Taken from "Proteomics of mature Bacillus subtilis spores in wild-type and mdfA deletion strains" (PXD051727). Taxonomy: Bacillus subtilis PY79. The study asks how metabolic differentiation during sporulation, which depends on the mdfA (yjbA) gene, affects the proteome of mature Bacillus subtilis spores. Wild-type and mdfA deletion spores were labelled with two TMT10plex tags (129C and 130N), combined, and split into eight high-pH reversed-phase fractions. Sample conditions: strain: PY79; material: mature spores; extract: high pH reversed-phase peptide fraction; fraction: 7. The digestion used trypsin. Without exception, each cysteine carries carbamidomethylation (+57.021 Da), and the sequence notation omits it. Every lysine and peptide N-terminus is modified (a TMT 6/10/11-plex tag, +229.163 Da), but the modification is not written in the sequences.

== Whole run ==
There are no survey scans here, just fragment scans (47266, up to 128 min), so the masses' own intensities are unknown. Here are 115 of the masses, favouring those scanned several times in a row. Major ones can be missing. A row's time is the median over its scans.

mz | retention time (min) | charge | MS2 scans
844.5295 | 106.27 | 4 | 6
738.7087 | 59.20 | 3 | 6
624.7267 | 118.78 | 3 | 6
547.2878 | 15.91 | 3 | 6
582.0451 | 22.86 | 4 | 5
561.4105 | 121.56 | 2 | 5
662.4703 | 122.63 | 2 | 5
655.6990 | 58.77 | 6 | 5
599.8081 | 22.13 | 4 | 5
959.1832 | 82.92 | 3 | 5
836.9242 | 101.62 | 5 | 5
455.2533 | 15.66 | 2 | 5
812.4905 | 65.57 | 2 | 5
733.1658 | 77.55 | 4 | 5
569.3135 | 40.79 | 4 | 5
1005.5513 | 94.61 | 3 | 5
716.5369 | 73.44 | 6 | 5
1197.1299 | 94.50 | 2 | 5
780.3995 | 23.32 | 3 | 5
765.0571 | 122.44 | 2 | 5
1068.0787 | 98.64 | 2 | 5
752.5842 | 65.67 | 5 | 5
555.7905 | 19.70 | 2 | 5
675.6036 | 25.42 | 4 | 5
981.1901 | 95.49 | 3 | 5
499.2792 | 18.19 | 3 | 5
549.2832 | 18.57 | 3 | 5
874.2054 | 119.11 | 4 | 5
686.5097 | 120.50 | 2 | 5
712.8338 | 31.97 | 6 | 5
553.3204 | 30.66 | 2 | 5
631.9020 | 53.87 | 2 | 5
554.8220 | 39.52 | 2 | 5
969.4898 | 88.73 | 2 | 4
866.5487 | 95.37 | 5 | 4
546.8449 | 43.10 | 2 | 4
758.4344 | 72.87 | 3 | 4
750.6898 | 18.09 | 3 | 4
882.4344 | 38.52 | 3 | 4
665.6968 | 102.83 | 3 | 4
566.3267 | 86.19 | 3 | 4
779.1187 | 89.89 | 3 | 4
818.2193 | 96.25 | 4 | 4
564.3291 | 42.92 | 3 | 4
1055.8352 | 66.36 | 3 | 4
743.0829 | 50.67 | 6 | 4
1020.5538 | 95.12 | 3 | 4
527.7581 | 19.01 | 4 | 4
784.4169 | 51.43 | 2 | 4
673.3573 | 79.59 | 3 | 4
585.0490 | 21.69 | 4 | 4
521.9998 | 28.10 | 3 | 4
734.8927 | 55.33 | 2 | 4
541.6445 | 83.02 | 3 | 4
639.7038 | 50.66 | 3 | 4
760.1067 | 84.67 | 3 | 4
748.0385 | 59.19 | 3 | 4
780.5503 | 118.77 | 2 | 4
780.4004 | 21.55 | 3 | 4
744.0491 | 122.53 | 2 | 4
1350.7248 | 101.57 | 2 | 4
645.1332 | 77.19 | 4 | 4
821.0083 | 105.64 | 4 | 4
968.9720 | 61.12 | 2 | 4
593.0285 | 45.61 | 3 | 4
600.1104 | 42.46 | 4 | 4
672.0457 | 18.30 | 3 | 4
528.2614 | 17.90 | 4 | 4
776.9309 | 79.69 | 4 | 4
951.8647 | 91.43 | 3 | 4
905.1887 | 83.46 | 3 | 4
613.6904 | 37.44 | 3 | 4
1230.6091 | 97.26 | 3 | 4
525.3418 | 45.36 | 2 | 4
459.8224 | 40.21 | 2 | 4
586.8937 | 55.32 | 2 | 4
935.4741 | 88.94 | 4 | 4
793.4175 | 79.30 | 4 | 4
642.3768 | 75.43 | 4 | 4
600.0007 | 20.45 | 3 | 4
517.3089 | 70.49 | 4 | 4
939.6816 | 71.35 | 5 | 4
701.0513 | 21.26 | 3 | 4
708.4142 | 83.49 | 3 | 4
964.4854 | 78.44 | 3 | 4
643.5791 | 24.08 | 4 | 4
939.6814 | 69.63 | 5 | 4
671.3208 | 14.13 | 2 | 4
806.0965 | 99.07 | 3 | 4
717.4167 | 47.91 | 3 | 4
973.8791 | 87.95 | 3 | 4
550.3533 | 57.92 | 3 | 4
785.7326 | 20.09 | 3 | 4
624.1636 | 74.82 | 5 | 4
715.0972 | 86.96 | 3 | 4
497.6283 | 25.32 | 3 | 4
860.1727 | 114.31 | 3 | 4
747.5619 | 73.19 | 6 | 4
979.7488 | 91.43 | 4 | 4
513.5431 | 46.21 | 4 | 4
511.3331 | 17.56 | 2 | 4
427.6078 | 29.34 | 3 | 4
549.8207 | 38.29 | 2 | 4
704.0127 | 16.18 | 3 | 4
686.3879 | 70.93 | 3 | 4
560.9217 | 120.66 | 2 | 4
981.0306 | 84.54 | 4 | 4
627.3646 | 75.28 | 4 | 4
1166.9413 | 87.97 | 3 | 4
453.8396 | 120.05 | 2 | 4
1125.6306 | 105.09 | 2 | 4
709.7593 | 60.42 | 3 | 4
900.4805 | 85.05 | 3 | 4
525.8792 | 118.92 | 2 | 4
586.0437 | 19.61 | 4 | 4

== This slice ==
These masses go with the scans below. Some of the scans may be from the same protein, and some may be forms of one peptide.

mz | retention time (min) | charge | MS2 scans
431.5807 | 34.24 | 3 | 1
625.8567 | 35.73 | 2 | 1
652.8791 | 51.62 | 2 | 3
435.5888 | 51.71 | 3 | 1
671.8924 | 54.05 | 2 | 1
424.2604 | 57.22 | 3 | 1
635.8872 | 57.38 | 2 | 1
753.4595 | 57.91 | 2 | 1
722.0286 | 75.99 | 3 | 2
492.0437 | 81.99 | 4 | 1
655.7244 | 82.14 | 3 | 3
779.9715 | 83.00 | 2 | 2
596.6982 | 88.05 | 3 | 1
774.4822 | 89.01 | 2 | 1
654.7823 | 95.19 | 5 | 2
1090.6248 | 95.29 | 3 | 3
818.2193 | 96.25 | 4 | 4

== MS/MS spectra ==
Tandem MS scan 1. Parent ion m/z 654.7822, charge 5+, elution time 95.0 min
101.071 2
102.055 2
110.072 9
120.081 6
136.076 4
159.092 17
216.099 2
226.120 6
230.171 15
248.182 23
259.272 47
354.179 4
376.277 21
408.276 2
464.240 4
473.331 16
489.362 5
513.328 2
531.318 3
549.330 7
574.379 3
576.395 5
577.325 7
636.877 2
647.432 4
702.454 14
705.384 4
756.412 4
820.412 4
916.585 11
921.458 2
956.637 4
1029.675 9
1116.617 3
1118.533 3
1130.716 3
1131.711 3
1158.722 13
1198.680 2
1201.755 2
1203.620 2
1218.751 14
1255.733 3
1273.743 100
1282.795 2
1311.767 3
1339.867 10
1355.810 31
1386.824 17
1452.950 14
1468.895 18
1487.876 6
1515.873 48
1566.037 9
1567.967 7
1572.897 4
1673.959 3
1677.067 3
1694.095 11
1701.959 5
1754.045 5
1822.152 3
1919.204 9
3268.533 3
Peak annotations:
* 376.28 = y1
* 489.36 = y2
* 576.40 = y3
* 647.43 = y4
* 956.64 = y7
* 1339.87 = y10
* 1452.95 = y11
* 1566.04 = y12
* 1694.10 = y13
* 1822.15 = y14
* 1919.20 = y15
* 464.24 = b2
* 577.33 = b3
* 705.38 = b4
* 820.41 = b5
* 921.46 = b6
* 1677.07 = y13-NH3
* 1273.74 = y21-H2O++
* 513.33 = b3-CH4SO
* 756.41 = b5-CH4SO
* 1118.53 = b8-H2O
* 549.33 = a3
* 354.18 = internal PQQ
* 101.07 = imm. Q
* 230.17 = cleaved tag
Putative peptide: M[Oxidation]SIQDTNTITPQQLINIRPVIASIK as its M+1 isotope [98%]
From: DNA-directed RNA polymerase subunit beta (rpoB, P37870)

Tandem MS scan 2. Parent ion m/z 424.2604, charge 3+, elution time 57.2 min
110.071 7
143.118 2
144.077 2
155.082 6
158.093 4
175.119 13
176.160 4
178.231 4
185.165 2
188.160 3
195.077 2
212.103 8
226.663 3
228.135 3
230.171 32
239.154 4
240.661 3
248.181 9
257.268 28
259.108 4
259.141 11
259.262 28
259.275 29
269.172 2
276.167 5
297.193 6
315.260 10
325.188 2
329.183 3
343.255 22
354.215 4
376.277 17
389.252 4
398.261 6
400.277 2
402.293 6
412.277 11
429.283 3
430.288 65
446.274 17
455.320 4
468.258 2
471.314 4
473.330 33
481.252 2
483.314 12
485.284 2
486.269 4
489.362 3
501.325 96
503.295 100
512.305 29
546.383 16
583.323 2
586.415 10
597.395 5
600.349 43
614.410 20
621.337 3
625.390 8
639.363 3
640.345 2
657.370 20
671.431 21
Peak annotations:
* 175.12 = y1
* 276.17 = y2
* 389.25 = y3
* 446.27 = y4
* 503.30 = y5
* 600.35 = y6
* 657.37 = y7
* 343.26 = b1
* 430.29 = b2
* 501.33 = b3
* 614.41 = b4
* 671.43 = b5
* 158.09 = y1-NH3
* 259.14 = y2-NH3
* 485.28 = y5-H2O
* 486.27 = y5-NH3
* 583.32 = y6-NH3
* 639.36 = y7-H2O
* 640.35 = y7-NH3
* 412.28 = b2-H2O
* 483.31 = b3-H2O
* 315.26 = a1
* 402.29 = a2
* 473.33 = a3
* 586.42 = a4
* 155.08 = internal GP
* 212.10 = internal GPG
* 228.14 = internal GGL
* 325.19 = internal LGPG
* 329.18 = internal SALG
* 230.17 = cleaved tag
Putative peptide: LSALGPGGLTR [99%]
From: DNA-directed RNA polymerase subunit beta (rpoB, P37870)

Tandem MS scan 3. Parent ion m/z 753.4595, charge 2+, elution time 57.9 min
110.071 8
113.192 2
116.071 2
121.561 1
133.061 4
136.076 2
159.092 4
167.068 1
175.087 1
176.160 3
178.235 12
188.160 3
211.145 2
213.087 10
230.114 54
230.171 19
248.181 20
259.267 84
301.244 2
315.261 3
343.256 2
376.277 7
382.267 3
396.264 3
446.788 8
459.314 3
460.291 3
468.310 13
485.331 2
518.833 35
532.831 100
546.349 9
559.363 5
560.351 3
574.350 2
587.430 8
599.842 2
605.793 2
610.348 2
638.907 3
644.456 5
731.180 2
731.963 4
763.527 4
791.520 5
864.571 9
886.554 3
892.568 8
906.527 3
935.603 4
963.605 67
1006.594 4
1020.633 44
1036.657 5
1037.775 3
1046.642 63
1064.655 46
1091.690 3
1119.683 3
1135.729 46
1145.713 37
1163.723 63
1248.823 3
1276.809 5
Peak annotations:
* 133.06 = y1
* 230.11 = y2
* 587.43 = b1
* 644.46 = b2
* 791.52 = b3
* 892.57 = b4
* 963.61 = b5
* 1064.66 = b6
* 532.83 = b6++
* 1163.72 = b7
* 1276.81 = b8
* 638.91 = b8++
* 213.09 = y2-NH3
* 1046.64 = b6-H2O
* 1145.71 = b7-H2O
* 763.53 = a3
* 864.57 = a4
* 1036.66 = a6
* 1135.73 = a7
* 211.15 = internal IP
* 230.17 = cleaved tag
Putative peptide: KGFTATVIPN [99%]
From: DNA-directed RNA polymerase subunit beta (rpoB, P37870)

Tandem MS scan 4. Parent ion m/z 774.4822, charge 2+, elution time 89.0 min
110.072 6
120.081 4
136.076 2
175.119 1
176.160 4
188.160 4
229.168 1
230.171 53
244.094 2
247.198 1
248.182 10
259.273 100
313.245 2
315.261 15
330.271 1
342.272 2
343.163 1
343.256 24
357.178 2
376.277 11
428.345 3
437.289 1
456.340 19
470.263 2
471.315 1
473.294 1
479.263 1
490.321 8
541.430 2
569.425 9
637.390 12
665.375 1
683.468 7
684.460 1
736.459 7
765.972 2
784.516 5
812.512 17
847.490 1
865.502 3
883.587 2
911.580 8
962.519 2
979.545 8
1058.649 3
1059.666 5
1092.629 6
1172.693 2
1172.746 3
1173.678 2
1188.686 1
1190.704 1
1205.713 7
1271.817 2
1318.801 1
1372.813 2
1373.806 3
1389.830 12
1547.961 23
Peak annotations:
* 376.28 = y1
* 490.32 = y2
* 637.39 = y3
* 736.46 = y4
* 865.50 = y5
* 979.55 = y6
* 1092.63 = y7
* 1205.71 = y8
* 343.26 = b1
* 456.34 = b2
* 569.43 = b3
* 683.47 = b4
* 812.51 = b5
* 911.58 = b6
* 1058.65 = b7
* 1172.69 = b8
* 473.29 = y2-NH3
* 847.49 = y5-H2O
* 962.52 = y6-NH3
* 1188.69 = y8-NH3
* 315.26 = a1
* 428.35 = a2
* 541.43 = a3
* 784.52 = a5
* 883.59 = a6
* 765.97 = prec-NH3++
* 1547.96 = prec
* 244.09 = internal NE
* 343.16 = internal NEV
* 357.18 = internal LNE
* 470.26 = internal LLNE
* 120.08 = imm. F
* 230.17 = cleaved tag
Putative peptide: ILLNEVFNK [99%]
From: Sporulation initiation phosphotransferase F (spo0F, P06628)

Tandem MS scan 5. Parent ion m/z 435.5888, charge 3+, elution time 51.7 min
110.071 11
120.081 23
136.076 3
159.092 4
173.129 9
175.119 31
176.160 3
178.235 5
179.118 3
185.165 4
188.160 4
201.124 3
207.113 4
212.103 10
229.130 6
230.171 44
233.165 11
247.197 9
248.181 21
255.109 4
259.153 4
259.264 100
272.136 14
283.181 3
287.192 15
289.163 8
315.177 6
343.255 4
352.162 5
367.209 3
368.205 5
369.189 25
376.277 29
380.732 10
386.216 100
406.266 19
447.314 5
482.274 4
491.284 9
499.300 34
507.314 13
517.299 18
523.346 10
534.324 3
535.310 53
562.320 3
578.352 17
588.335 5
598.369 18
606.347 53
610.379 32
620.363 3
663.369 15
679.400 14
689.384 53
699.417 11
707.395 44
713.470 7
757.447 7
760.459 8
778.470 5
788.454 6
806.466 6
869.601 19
Peak annotations:
* 175.12 = y1
* 289.16 = y2
* 386.22 = y3
* 499.30 = y4
* 598.37 = y5
* 699.42 = y6
* 287.19 = b1
* 535.31 = b3
* 606.35 = b4
* 707.40 = b5
* 806.47 = b6
* 272.14 = y2-NH3
* 368.21 = y3-H2O
* 369.19 = y3-NH3
* 482.27 = y4-NH3
* 517.30 = b3-H2O
* 588.34 = b4-H2O
* 689.38 = b5-H2O
* 788.45 = b6-H2O
* 406.27 = a2
* 507.31 = a3
* 578.35 = a4
* 679.40 = a5
* 778.47 = a6
* 173.13 = internal TV-CO
* 201.12 = internal TV
* 212.10 = internal PN
* 120.08 = imm. F
* 230.17 = cleaved tag
Putative peptide: GFTATVIPNR [99%]
From: DNA-directed RNA polymerase subunit beta (rpoB, P37870)

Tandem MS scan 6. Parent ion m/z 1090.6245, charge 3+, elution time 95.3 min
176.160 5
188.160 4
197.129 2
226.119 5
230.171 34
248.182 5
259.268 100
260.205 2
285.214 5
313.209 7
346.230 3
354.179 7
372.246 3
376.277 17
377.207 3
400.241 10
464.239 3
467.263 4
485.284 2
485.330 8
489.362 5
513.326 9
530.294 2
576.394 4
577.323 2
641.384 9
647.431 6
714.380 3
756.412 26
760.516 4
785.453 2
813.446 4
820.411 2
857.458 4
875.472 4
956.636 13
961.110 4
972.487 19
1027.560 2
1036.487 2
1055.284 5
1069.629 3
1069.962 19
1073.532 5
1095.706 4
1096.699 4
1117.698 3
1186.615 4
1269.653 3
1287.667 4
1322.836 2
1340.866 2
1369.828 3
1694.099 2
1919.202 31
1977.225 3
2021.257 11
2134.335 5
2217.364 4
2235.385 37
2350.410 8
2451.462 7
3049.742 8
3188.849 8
Peak annotations:
* 376.28 = y1
* 489.36 = y2
* 576.39 = y3
* 647.43 = y4
* 760.52 = y5
* 956.64 = y7
* 1694.10 = y13
* 1919.20 = y15
* 1117.70 = y18++
* 377.21 = b1
* 464.24 = b2
* 577.32 = b3
* 820.41 = b5
* 1036.49 = b7
* 372.25 = y5-NH3++
* 1095.71 = y8-NH3
* 1322.84 = y10-NH3
* 2217.36 = y18-NH3
* 400.24 = b2-CH4SO
* 513.33 = b3-CH4SO
* 641.38 = b4-CH4SO
* 756.41 = b5-CH4SO
* 857.46 = b6-CH4SO
* 972.49 = b7-CH4SO
* 1073.53 = b8-CH4SO
* 1186.62 = b9-CH4SO
* 1287.67 = b10-CH4SO
* 354.18 = internal PQQ
* 467.26 = internal PQQL
* 230.17 = cleaved tag
Putative peptide: M[Oxidation]SIQDTN[Deamidated]TITPQQLINIRPVIASIK [95%]
From: DNA-directed RNA polymerase subunit beta (rpoB, P37870)

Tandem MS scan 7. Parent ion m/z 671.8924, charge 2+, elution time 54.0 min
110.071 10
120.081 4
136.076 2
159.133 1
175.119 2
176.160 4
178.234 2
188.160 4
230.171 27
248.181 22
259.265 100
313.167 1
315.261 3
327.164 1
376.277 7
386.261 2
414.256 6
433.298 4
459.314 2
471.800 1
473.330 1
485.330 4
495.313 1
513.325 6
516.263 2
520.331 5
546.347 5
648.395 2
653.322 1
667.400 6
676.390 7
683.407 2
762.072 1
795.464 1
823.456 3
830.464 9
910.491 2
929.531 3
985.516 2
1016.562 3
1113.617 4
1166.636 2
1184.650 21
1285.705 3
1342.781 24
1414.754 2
Peak annotations:
* 376.28 = y1
* 433.30 = y2
* 520.33 = y3
* 667.40 = y4
* 830.46 = y5
* 929.53 = y6
* 1016.56 = y7
* 414.26 = b2
* 513.33 = b3
* 676.39 = b4
* 823.46 = b5
* 910.49 = b6
* 495.31 = b3-H2O
* 386.26 = a2
* 485.33 = a3
* 648.40 = a4
* 795.46 = a5
* 1342.78 = prec
* 120.08 = imm. F
* 136.08 = imm. Y
* 230.17 = cleaved tag
Putative peptide: PSVYFSGK [99%]
From: DNA-directed RNA polymerase subunit beta (rpoB, P37870)

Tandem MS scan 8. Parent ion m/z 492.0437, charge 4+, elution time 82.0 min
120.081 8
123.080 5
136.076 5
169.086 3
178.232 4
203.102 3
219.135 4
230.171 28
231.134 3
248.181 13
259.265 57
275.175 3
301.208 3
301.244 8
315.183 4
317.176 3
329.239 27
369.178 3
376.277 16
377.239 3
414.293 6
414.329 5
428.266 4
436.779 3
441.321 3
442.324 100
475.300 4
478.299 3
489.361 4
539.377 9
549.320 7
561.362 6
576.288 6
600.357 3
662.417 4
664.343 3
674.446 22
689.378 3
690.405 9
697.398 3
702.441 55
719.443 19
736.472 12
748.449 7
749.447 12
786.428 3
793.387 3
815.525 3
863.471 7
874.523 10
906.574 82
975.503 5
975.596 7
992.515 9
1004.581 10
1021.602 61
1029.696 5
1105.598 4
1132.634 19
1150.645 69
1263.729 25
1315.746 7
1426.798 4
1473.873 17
Peak annotations:
* 376.28 = y1
* 736.47 = y4
* 906.57 = y6
* 1021.60 = y7
* 1150.65 = y8
* 1263.73 = y9
* 1426.80 = y10
* 329.24 = b1
* 442.32 = b2
* 539.38 = b3
* 702.44 = b4
* 815.53 = b5
* 662.42 = y3-NH3
* 719.44 = y4-NH3
* 1004.58 = y7-NH3
* 1132.63 = y8-H2O
* 301.24 = a1
* 414.33 = a2
* 674.45 = a4
* 120.08 = imm. F
* 136.08 = imm. Y
* 230.17 = cleaved tag
Putative peptide: VLPYLEN[Deamidated]GIGFRK [98%]
From: DNA-directed RNA polymerase subunit beta (rpoB, P37870)

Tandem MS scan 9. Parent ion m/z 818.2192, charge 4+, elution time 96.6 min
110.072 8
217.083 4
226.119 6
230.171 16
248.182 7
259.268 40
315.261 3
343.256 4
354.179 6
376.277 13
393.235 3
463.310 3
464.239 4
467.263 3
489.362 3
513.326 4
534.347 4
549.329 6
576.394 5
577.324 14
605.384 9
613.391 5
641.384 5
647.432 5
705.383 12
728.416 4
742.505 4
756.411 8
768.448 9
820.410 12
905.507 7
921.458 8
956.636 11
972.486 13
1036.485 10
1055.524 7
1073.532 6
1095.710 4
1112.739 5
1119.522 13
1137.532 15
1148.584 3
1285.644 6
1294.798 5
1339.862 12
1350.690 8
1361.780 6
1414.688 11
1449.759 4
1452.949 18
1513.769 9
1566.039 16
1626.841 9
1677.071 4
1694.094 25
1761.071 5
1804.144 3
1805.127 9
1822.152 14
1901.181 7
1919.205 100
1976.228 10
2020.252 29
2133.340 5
Same neutral mass as scan 6, at another charge. Shared peaks include that scan's b7, y1, y2, y3, y4, y7, y13 and y15.
Peak annotations:
* 376.28 = y1
* 489.36 = y2
* 576.39 = y3
* 647.43 = y4
* 956.64 = y7
* 1112.74 = y8
* 1339.86 = y10
* 1452.95 = y11
* 1566.04 = y12
* 1694.09 = y13
* 1822.15 = y14
* 1919.21 = y15
* 2020.25 = y16
* 2133.34 = y17
* 464.24 = b2
* 577.32 = b3
* 705.38 = b4
* 820.41 = b5
* 921.46 = b6
* 1036.49 = b7
* 1137.53 = b8
* 742.51 = y5-H2O
* 1095.71 = y8-NH3
* 1677.07 = y13-NH3
* 1804.14 = y14-H2O
* 1805.13 = y14-NH3
* 1901.18 = y15-H2O
* 513.33 = b3-CH4SO
* 641.38 = b4-CH4SO
* 756.41 = b5-CH4SO
* 972.49 = b7-CH4SO
* 1073.53 = b8-CH4SO
* 1119.52 = b8-H2O
* 549.33 = a3
* 217.08 = internal DT
* 226.12 = internal PQ
* 354.18 = internal PQQ
* 467.26 = internal PQQL
* 230.17 = cleaved tag
Putative peptide: M[Oxidation]SIQDTN[Deamidated]TITPQQLINIRPVIASIK [98%]
From: DNA-directed RNA polymerase subunit beta (rpoB, P37870)

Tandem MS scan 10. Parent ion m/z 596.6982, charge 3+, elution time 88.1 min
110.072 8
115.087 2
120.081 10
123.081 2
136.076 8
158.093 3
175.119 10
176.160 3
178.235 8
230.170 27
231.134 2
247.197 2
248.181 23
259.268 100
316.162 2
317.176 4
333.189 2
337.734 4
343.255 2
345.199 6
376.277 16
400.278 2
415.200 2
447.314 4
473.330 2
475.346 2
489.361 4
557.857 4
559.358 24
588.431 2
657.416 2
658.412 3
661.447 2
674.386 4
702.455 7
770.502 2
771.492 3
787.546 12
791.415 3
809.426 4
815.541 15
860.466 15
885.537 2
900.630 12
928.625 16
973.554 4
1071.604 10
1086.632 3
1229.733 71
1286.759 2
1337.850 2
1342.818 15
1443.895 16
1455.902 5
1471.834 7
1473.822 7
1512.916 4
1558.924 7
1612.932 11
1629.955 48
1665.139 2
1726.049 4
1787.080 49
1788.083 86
Peak annotations:
* 175.12 = y1
* 333.19 = y3
* 559.36 = y5
* 674.39 = y6
* 860.47 = y7
* 973.55 = y8
* 1086.63 = y9
* 1443.90 = y10
* 345.20 = b1
* 702.46 = b2
* 815.54 = b3
* 928.63 = b4
* 557.86 = b5++
* 1229.73 = b6
* 1342.82 = b7
* 1455.90 = b8
* 1512.92 = b9
* 158.09 = y1-NH3
* 316.16 = y3-NH3
* 787.55 = a3
* 900.63 = a4
* 1788.08 = prec
* 415.20 = internal IWD
* 230.17 = cleaved tag
Putative peptide: DKLIWDLIGTR [99%]
From: Uncharacterized protein YwfO (ywfO, P39651)

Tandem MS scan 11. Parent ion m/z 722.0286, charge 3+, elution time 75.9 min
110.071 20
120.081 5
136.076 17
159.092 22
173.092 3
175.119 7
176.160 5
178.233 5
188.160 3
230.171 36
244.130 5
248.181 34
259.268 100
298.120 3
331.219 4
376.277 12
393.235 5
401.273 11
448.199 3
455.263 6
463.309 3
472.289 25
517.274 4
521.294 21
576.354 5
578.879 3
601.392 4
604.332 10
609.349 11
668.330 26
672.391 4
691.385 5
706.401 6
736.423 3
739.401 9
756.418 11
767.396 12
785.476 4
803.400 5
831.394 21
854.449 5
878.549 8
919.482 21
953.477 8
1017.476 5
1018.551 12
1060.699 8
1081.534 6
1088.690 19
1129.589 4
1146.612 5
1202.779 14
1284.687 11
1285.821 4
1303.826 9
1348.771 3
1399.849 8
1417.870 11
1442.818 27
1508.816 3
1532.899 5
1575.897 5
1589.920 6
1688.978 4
Peak annotations:
* 175.12 = y1
* 472.29 = y4
* 609.35 = y5
* 756.42 = y6
* 919.48 = y7
* 1018.55 = y8
* 1146.61 = y9
* 393.24 = b1
* 521.29 = b2
* 668.33 = b3
* 831.39 = b4
* 1017.48 = b5
* 455.26 = y4-NH3
* 1129.59 = y9-NH3
* 604.33 = b3-CH4SO
* 767.40 = b4-CH4SO
* 953.48 = b5-CH4SO
* 1081.53 = b6-CH4SO
* 803.40 = a4
* 448.20 = internal YFH
* 110.07 = imm. H
* 120.08 = imm. F
* 136.08 = imm. Y
* 159.09 = imm. W
* 230.17 = cleaved tag
Putative peptide: YQM[Oxidation]YWQVYFHPVTR as its M+1 isotope [99%]
From: Uncharacterized protein YwfO (ywfO, P39651)

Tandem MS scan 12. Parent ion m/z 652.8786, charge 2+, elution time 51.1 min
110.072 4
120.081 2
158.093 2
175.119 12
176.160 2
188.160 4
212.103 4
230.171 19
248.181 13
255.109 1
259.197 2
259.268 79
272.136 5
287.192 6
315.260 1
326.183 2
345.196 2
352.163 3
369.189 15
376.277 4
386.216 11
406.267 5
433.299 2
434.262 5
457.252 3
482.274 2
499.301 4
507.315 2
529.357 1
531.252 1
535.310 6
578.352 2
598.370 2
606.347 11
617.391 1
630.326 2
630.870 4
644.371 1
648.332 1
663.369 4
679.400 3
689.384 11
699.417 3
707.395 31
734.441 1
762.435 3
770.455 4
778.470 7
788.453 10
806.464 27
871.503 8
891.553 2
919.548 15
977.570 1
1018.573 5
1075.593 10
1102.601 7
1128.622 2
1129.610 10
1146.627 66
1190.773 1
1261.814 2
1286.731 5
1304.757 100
Same neutral mass as scan 5, in a different charge state. Recurring here: that scan's b4, b5, b6, y1, y3, y4, y5 and y6.
Peak annotations:
* 175.12 = y1
* 386.22 = y3
* 499.30 = y4
* 598.37 = y5
* 699.42 = y6
* 770.46 = y7
* 871.50 = y8
* 1018.57 = y9
* 287.19 = b1
* 434.26 = b2
* 535.31 = b3
* 606.35 = b4
* 707.40 = b5
* 806.46 = b6
* 919.55 = b7
* 158.09 = y1-NH3
* 272.14 = y2-NH3
* 369.19 = y3-NH3
* 482.27 = y4-NH3
* 689.38 = b5-H2O
* 788.45 = b6-H2O
* 259.20 = a1
* 406.27 = a2
* 507.32 = a3
* 578.35 = a4
* 679.40 = a5
* 778.47 = a6
* 891.55 = a7
* 644.37 = prec-NH3++
* 1304.76 = prec
* 120.08 = imm. F
* 230.17 = cleaved tag
Putative peptide: GFTATVIPNR [99%]
From: DNA-directed RNA polymerase subunit beta (rpoB, P37870)

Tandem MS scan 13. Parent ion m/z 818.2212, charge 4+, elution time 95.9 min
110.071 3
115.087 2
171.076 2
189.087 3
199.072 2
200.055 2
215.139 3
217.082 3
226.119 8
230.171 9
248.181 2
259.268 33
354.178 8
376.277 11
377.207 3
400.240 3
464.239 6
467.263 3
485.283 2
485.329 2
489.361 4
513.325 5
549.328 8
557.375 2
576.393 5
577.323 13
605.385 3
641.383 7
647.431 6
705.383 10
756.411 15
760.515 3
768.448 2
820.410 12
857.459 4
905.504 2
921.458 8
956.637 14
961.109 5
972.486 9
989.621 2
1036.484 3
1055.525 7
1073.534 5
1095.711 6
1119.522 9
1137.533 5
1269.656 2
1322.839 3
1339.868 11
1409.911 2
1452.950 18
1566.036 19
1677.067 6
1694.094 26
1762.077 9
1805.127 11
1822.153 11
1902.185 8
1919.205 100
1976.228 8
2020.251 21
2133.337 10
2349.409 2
Same neutral mass as scan 6, in a different charge state. Shared peaks include scan 6's y1, y2, y3, y4, y5, y7, y13 and y15.
Peak annotations:
* 376.28 = y1
* 489.36 = y2
* 576.39 = y3
* 647.43 = y4
* 760.52 = y5
* 956.64 = y7
* 1339.87 = y10
* 1452.95 = y11
* 1566.04 = y12
* 1694.09 = y13
* 1822.15 = y14
* 1919.21 = y15
* 2020.25 = y16
* 2133.34 = y17
* 2349.41 = y19
* 377.21 = b1
* 464.24 = b2
* 577.32 = b3
* 705.38 = b4
* 820.41 = b5
* 921.46 = b6
* 1036.48 = b7
* 1137.53 = b8
* 1095.71 = y8-NH3
* 1322.84 = y10-NH3
* 1677.07 = y13-NH3
* 1805.13 = y14-NH3
* 1902.19 = y15-NH3
* 400.24 = b2-CH4SO
* 513.33 = b3-CH4SO
* 641.38 = b4-CH4SO
* 756.41 = b5-CH4SO
* 857.46 = b6-CH4SO
* 972.49 = b7-CH4SO
* 1073.53 = b8-CH4SO
* 1119.52 = b8-H2O
* 549.33 = a3
* 189.09 = internal DT-CO
* 199.07 = internal DT-H2O
* 215.14 = internal TI
* 217.08 = internal DT
* 226.12 = internal PQ
* 354.18 = internal PQQ
* 467.26 = internal PQQL
* 230.17 = cleaved tag
Putative peptide: M[Oxidation]SIQDTN[Deamidated]TITPQQLINIRPVIASIK [98%]
From: DNA-directed RNA polymerase subunit beta (rpoB, P37870)

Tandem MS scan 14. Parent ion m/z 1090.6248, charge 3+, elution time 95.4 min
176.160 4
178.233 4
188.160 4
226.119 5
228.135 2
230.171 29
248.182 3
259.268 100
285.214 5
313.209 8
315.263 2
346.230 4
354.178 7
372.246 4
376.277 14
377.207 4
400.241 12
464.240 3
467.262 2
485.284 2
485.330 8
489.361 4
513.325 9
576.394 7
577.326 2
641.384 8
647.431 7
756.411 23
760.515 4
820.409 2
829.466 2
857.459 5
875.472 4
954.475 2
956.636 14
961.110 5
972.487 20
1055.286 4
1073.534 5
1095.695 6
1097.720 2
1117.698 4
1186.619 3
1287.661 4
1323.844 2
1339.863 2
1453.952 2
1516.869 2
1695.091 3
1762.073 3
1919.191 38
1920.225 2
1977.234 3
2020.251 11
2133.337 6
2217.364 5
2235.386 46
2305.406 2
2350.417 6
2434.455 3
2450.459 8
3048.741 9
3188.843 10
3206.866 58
Same precursor as scan 6 and at about the same time. Shared peaks include that scan's y1, y2, y3, y4, y5, y7, y15 and y18++.
Peak annotations:
* 376.28 = y1
* 489.36 = y2
* 576.39 = y3
* 647.43 = y4
* 760.52 = y5
* 956.64 = y7
* 1339.86 = y10
* 1919.19 = y15
* 2020.25 = y16
* 2133.34 = y17
* 1117.70 = y18++
* 2450.46 = y20
* 377.21 = b1
* 464.24 = b2
* 577.33 = b3
* 820.41 = b5
* 372.25 = y5-NH3++
* 2217.36 = y18-NH3
* 400.24 = b2-CH4SO
* 513.33 = b3-CH4SO
* 641.38 = b4-CH4SO
* 756.41 = b5-CH4SO
* 857.46 = b6-CH4SO
* 972.49 = b7-CH4SO
* 1073.53 = b8-CH4SO
* 1186.62 = b9-CH4SO
* 1287.66 = b10-CH4SO
* 354.18 = internal PQQ
* 467.26 = internal PQQL
* 230.17 = cleaved tag
Putative peptide: M[Oxidation]SIQDTN[Deamidated]TITPQQLINIRPVIASIK [65%]; M[Oxidation]SIQDTNTITPQQLINIRPVIASIK as its M+1 isotope [30%]
From: DNA-directed RNA polymerase subunit beta (rpoB, P37870)

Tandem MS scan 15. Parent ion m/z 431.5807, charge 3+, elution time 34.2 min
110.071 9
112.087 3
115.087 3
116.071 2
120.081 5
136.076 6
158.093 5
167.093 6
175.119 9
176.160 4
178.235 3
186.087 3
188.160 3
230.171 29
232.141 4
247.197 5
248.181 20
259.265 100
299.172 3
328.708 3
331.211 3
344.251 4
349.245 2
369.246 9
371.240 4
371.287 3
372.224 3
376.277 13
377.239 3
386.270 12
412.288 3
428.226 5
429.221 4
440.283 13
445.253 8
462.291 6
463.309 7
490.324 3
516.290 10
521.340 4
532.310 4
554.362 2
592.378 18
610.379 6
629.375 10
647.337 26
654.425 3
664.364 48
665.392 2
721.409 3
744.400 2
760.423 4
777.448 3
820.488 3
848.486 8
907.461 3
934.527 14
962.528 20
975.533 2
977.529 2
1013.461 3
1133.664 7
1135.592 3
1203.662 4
Peak annotations:
* 175.12 = y1
* 232.14 = y2
* 331.21 = y3
* 445.25 = y4
* 516.29 = y5
* 629.38 = y6
* 744.40 = y7
* 907.46 = y8
* 386.27 = b1
* 664.36 = b3
* 777.45 = b4
* 848.49 = b5
* 962.53 = b6
* 158.09 = y1-NH3
* 428.23 = y4-NH3
* 532.31 = b2-NH3
* 647.34 = b3-NH3
* 760.42 = b4-NH3
* 521.34 = a2
* 820.49 = a5
* 934.53 = a6
* 299.17 = internal LAN
* 112.09 = imm. R-NH3
* 136.08 = imm. Y
* 230.17 = cleaved tag
Putative peptide: RYDLANVGR [99%]
From: DNA-directed RNA polymerase subunit beta (rpoB, P37870)

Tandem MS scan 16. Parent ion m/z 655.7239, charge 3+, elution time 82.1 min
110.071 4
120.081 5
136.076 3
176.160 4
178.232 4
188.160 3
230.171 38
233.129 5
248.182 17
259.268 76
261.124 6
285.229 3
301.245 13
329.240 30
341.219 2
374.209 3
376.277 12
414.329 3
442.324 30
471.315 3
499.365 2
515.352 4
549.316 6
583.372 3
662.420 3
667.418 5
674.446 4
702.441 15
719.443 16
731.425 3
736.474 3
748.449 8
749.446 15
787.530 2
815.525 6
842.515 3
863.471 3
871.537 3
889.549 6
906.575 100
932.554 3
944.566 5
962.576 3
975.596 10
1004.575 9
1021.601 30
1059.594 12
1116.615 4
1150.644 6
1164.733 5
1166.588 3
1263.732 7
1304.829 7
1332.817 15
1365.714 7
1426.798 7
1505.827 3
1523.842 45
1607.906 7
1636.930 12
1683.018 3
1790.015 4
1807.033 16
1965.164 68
Same neutral mass as scan 8, in a different charge state and at about the same time. Shared peaks include that scan's b5, y1, y4, y6, y7, y8, y9 and y10.
Peak annotations:
* 376.28 = y1
* 736.47 = y4
* 906.58 = y6
* 1021.60 = y7
* 1150.64 = y8
* 1263.73 = y9
* 1426.80 = y10
* 1523.84 = y11
* 1636.93 = y12
* 329.24 = b1
* 442.32 = b2
* 702.44 = b4
* 815.53 = b5
* 944.57 = b6
* 1059.59 = b7
* 1116.62 = b8
* 515.35 = y2-NH3
* 662.42 = y3-NH3
* 719.44 = y4-NH3
* 889.55 = y6-NH3
* 1004.58 = y7-NH3
* 1505.83 = y11-H2O
* 301.25 = a1
* 414.33 = a2
* 674.45 = a4
* 787.53 = a5
* 1965.16 = prec
* 233.13 = internal PY-CO
* 261.12 = internal PY
* 374.21 = internal LPY
* 120.08 = imm. F
* 136.08 = imm. Y
* 230.17 = cleaved tag
Putative peptide: VLPYLEN[Deamidated]GIGFRK [99%]
From: DNA-directed RNA polymerase subunit beta (rpoB, P37870)

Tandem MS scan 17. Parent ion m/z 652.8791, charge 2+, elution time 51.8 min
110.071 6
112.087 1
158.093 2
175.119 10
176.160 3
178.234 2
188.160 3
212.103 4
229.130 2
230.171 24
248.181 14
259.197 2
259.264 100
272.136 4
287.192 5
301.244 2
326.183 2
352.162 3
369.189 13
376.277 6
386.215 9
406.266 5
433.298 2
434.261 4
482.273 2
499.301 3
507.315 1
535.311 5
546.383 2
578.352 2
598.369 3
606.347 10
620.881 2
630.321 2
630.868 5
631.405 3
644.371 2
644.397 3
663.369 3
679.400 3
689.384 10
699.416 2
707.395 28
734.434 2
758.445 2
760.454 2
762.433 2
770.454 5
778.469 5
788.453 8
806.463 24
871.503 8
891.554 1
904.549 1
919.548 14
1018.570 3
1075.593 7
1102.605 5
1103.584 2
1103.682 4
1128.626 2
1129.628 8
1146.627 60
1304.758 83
The same neutral mass as scan 5, at another charge and at about the same time. Shared peaks include scan 5's b4, b5, b6, y1, y3, y4, y5 and y6.
Peak annotations:
* 175.12 = y1
* 386.22 = y3
* 499.30 = y4
* 598.37 = y5
* 699.42 = y6
* 770.45 = y7
* 871.50 = y8
* 1018.57 = y9
* 287.19 = b1
* 434.26 = b2
* 535.31 = b3
* 606.35 = b4
* 707.40 = b5
* 806.46 = b6
* 919.55 = b7
* 158.09 = y1-NH3
* 272.14 = y2-NH3
* 369.19 = y3-NH3
* 482.27 = y4-NH3
* 689.38 = b5-H2O
* 788.45 = b6-H2O
* 259.20 = a1
* 406.27 = a2
* 507.32 = a3
* 578.35 = a4
* 679.40 = a5
* 778.47 = a6
* 891.55 = a7
* 644.37 = prec-NH3++
* 1304.76 = prec
* 112.09 = imm. R-NH3
* 230.17 = cleaved tag
Putative peptide: GFTATVIPNR [99%]
From: DNA-directed RNA polymerase subunit beta (rpoB, P37870)

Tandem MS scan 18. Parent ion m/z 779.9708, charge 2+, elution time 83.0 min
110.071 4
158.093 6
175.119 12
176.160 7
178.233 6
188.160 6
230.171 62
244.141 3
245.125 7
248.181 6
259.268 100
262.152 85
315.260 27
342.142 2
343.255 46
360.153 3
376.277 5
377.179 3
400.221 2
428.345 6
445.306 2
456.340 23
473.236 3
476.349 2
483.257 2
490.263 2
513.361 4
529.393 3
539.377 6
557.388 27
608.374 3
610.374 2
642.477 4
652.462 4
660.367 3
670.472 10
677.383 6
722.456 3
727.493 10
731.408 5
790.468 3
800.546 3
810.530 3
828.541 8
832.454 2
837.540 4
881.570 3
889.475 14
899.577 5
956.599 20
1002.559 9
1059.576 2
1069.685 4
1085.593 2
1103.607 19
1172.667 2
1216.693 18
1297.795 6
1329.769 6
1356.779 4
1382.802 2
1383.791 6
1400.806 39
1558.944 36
Peak annotations:
* 175.12 = y1
* 262.15 = y2
* 377.18 = y3
* 490.26 = y4
* 660.37 = y6
* 731.41 = y7
* 832.45 = y8
* 889.48 = y9
* 1002.56 = y10
* 1103.61 = y11
* 1216.69 = y12
* 343.26 = b1
* 456.34 = b2
* 557.39 = b3
* 670.47 = b4
* 727.49 = b5
* 828.54 = b6
* 899.58 = b7
* 956.60 = b8
* 1069.69 = b9
* 1297.80 = b11
* 158.09 = y1-NH3
* 244.14 = y2-H2O
* 245.13 = y2-NH3
* 360.15 = y3-NH3
* 473.24 = y4-NH3
* 1085.59 = y11-H2O
* 539.38 = b3-H2O
* 652.46 = b4-H2O
* 810.53 = b6-H2O
* 881.57 = b7-H2O
* 315.26 = a1
* 428.35 = a2
* 529.39 = a3
* 642.48 = a4
* 800.55 = a6
* 1558.94 = prec
* 230.17 = cleaved tag
Putative peptide: LITIGTAGILDSR [99%]
From: Uncharacterized protein YheG (yheG, O07548)

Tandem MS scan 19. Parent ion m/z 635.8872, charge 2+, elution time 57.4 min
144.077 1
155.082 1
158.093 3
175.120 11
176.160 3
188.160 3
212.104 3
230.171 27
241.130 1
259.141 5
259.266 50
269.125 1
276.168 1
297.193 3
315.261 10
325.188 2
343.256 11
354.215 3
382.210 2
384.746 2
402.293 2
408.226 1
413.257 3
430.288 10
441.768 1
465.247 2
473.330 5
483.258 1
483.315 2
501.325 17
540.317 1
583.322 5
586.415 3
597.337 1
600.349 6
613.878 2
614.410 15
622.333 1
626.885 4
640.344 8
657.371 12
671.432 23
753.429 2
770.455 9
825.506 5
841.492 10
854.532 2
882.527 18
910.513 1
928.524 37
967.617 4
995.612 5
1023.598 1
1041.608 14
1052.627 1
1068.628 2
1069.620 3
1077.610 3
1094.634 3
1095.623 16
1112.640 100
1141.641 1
The same neutral mass as scan 2, at another charge and at about the same time. Recurring here: that scan's b2, b3, b4, b5, y1, y2, y6 and y7.
Peak annotations:
* 175.12 = y1
* 276.17 = y2
* 600.35 = y6
* 657.37 = y7
* 770.46 = y8
* 841.49 = y9
* 928.52 = y10
* 343.26 = b1
* 430.29 = b2
* 501.33 = b3
* 614.41 = b4
* 671.43 = b5
* 825.51 = b7
* 882.53 = b8
* 995.61 = b9
* 158.09 = y1-NH3
* 259.14 = y2-NH3
* 583.32 = y6-NH3
* 640.34 = y7-NH3
* 753.43 = y8-NH3
* 910.51 = y10-H2O
* 483.32 = b3-H2O
* 315.26 = a1
* 402.29 = a2
* 473.33 = a3
* 586.42 = a4
* 854.53 = a8
* 967.62 = a9
* 626.89 = prec-H2O++
* 155.08 = internal GP
* 212.10 = internal GPG
* 269.13 = internal GPGG
* 325.19 = internal LGPG
* 230.17 = cleaved tag
Putative peptide: LSALGPGGLTR [99%]
From: DNA-directed RNA polymerase subunit beta (rpoB, P37870)

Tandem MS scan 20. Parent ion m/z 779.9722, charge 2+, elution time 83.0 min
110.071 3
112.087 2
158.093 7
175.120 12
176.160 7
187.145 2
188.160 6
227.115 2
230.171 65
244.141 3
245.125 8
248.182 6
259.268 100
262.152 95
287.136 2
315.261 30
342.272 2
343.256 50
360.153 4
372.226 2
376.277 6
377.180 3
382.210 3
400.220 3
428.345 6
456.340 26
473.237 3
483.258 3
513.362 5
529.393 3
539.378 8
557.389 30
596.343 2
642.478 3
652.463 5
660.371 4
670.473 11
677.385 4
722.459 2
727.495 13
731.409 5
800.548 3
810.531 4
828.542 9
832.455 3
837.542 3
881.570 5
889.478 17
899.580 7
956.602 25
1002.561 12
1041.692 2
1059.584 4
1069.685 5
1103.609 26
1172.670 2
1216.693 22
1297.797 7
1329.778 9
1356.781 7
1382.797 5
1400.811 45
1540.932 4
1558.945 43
Same precursor as scan 18 and at about the same time. The peaks in common include scan 18's y3, y6, y7, y8, y9, y10, y11 and y12.
Peak annotations:
* 175.12 = y1
* 262.15 = y2
* 377.18 = y3
* 660.37 = y6
* 731.41 = y7
* 832.46 = y8
* 889.48 = y9
* 1002.56 = y10
* 1103.61 = y11
* 1216.69 = y12
* 343.26 = b1
* 456.34 = b2
* 557.39 = b3
* 670.47 = b4
* 727.50 = b5
* 828.54 = b6
* 899.58 = b7
* 956.60 = b8
* 1069.69 = b9
* 1297.80 = b11
* 158.09 = y1-NH3
* 244.14 = y2-H2O
* 245.13 = y2-NH3
* 360.15 = y3-NH3
* 473.24 = y4-NH3
* 539.38 = b3-H2O
* 652.46 = b4-H2O
* 810.53 = b6-H2O
* 881.57 = b7-H2O
* 315.26 = a1
* 428.35 = a2
* 529.39 = a3
* 642.48 = a4
* 800.55 = a6
* 1041.69 = a9
* 1558.95 = prec
* 287.14 = internal GTAG
* 112.09 = imm. R-NH3
* 230.17 = cleaved tag
Putative peptide: LITIGTAGILDSR [99%]
From: Uncharacterized protein YheG (yheG, O07548)

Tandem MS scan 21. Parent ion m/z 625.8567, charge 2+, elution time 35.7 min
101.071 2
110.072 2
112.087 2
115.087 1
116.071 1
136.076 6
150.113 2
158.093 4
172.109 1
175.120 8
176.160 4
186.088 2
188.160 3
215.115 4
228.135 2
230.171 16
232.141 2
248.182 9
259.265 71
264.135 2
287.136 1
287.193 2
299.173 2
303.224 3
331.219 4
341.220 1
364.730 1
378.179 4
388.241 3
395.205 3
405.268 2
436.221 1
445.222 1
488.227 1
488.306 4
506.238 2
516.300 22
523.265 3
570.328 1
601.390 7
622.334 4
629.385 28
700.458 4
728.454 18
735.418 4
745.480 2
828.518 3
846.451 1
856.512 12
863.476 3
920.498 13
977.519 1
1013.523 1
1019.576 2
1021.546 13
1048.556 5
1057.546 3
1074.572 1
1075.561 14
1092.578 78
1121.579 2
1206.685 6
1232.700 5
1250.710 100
Peak annotations:
* 175.12 = y1
* 232.14 = y2
* 395.21 = y3
* 523.27 = y4
* 622.33 = y5
* 735.42 = y6
* 863.48 = y7
* 920.50 = y8
* 331.22 = b1
* 388.24 = b2
* 516.30 = b3
* 629.39 = b4
* 728.45 = b5
* 856.51 = b6
* 1019.58 = b7
* 158.09 = y1-NH3
* 215.12 = y2-NH3
* 378.18 = y3-NH3
* 506.24 = y4-NH3
* 846.45 = y7-NH3
* 303.22 = a1
* 488.31 = a3
* 601.39 = a4
* 700.46 = a5
* 828.52 = a6
* 1250.71 = prec
* 299.17 = internal GQL
* 341.22 = internal QLV
* 101.07 = imm. Q
* 112.09 = imm. R-NH3
* 136.08 = imm. Y
* 230.17 = cleaved tag
Putative peptide: TGQLVQYGR [99%]
From: DNA-directed RNA polymerase subunit beta (rpoB, P37870)

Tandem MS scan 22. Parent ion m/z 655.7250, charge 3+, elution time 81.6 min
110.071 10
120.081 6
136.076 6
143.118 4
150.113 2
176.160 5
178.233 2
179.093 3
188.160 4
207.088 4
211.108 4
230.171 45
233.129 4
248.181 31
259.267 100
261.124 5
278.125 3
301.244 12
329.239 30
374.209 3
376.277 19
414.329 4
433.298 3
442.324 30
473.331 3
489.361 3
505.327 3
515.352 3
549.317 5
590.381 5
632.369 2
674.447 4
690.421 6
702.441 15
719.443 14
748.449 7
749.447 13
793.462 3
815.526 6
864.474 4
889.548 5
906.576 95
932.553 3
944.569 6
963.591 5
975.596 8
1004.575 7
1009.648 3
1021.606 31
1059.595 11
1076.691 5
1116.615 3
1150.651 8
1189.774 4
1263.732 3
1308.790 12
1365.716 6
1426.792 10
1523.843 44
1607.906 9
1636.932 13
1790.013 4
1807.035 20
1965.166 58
The same precursor as scan 16. Shared peaks include scan 16's y1, y6, y7, y8, y9, y10, y11 and y12.
Peak annotations:
* 376.28 = y1
* 906.58 = y6
* 1021.61 = y7
* 1150.65 = y8
* 1263.73 = y9
* 632.37 = y9++
* 1426.79 = y10
* 1523.84 = y11
* 1636.93 = y12
* 329.24 = b1
* 442.32 = b2
* 702.44 = b4
* 815.53 = b5
* 944.57 = b6
* 1059.60 = b7
* 1116.62 = b8
* 515.35 = y2-NH3
* 719.44 = y4-NH3
* 889.55 = y6-NH3
* 1004.58 = y7-NH3
* 301.24 = a1
* 414.33 = a2
* 674.45 = a4
* 1965.17 = prec
* 233.13 = internal PY-CO
* 261.12 = internal PY
* 374.21 = internal LPY
* 120.08 = imm. F
* 136.08 = imm. Y
* 230.17 = cleaved tag
Putative peptide: VLPYLEN[Deamidated]GIGFRK [99%]
From: DNA-directed RNA polymerase subunit beta (rpoB, P37870)

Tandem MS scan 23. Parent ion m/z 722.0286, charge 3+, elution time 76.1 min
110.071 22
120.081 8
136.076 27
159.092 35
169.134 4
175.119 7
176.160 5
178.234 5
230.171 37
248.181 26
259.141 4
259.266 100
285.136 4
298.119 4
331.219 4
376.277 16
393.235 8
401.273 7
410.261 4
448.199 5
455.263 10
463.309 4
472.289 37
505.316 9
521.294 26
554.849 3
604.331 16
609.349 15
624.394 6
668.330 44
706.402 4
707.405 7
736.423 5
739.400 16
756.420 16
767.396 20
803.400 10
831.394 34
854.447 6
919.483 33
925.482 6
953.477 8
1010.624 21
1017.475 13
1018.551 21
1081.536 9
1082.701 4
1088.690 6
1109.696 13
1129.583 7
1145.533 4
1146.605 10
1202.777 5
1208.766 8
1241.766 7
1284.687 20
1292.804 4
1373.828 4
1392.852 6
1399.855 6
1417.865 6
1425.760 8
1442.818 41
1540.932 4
Peak annotations:
* 175.12 = y1
* 472.29 = y4
* 609.35 = y5
* 756.42 = y6
* 919.48 = y7
* 1018.55 = y8
* 1146.61 = y9
* 393.24 = b1
* 521.29 = b2
* 668.33 = b3
* 831.39 = b4
* 1017.48 = b5
* 1145.53 = b6
* 259.14 = y2-NH3
* 455.26 = y4-NH3
* 1129.58 = y9-NH3
* 604.33 = b3-CH4SO
* 767.40 = b4-CH4SO
* 953.48 = b5-CH4SO
* 1081.54 = b6-CH4SO
* 803.40 = a4
* 285.14 = internal FH
* 448.20 = internal YFH
* 110.07 = imm. H
* 120.08 = imm. F
* 136.08 = imm. Y
* 159.09 = imm. W
* 230.17 = cleaved tag
Putative peptide: YQM[Oxidation]YWQVYFHPVTR as its M+1 isotope [99%]
From: Uncharacterized protein YwfO (ywfO, P39651)

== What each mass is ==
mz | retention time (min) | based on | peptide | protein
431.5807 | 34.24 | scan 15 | RYDLANVGR | rpoB
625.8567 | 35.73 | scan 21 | TGQLVQYGR | rpoB
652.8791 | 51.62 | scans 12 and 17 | GFTATVIPNR | rpoB
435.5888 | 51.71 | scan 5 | GFTATVIPNR | rpoB
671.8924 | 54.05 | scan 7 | PSVYFSGK | rpoB
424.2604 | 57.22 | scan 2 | LSALGPGGLTR | rpoB
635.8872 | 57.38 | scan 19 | LSALGPGGLTR | rpoB
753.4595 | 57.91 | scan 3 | KGFTATVIPN | rpoB
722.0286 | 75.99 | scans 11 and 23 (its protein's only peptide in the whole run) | YQM[Oxidation]YWQVYFHPVTR as its M+1 isotope | ywfO (rests on one peptide)
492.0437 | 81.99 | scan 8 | VLPYLEN[Deamidated]GIGFRK | rpoB
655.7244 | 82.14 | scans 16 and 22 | VLPYLEN[Deamidated]GIGFRK | rpoB
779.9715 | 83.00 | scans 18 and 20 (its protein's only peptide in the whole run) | LITIGTAGILDSR | yheG (rests on one peptide)
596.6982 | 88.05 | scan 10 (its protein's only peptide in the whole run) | DKLIWDLIGTR | ywfO (rests on one peptide)
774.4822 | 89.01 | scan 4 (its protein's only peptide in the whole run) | ILLNEVFNK | spo0F (rests on one peptide)
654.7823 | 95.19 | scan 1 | M[Oxidation]SIQDTNTITPQQLINIRPVIASIK as its M+1 isotope | rpoB
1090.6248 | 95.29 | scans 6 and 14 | M[Oxidation]SIQDTN[Deamidated]TITPQQLINIRPVIASIK | rpoB
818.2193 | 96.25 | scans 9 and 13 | M[Oxidation]SIQDTN[Deamidated]TITPQQLINIRPVIASIK | rpoB

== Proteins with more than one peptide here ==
- Scans 1, 2, 3, 5, 6, 7, 8, 9, 12, 13, 14, 15, 16, 17, 19, 21 and 22: 8 peptides of DNA-directed RNA polymerase subunit beta (rpoB, P37870). These scans cover residues 2-10, 142-149, 156-166, 264-272, 318-330, 435-459 and 486-496 of its 1193 residues.
- Scans 10, 11 and 23: 2 peptides of Uncharacterized protein YwfO (ywfO, P39651). These scans cover residues 26-36 and 226-239 of its 433 residues.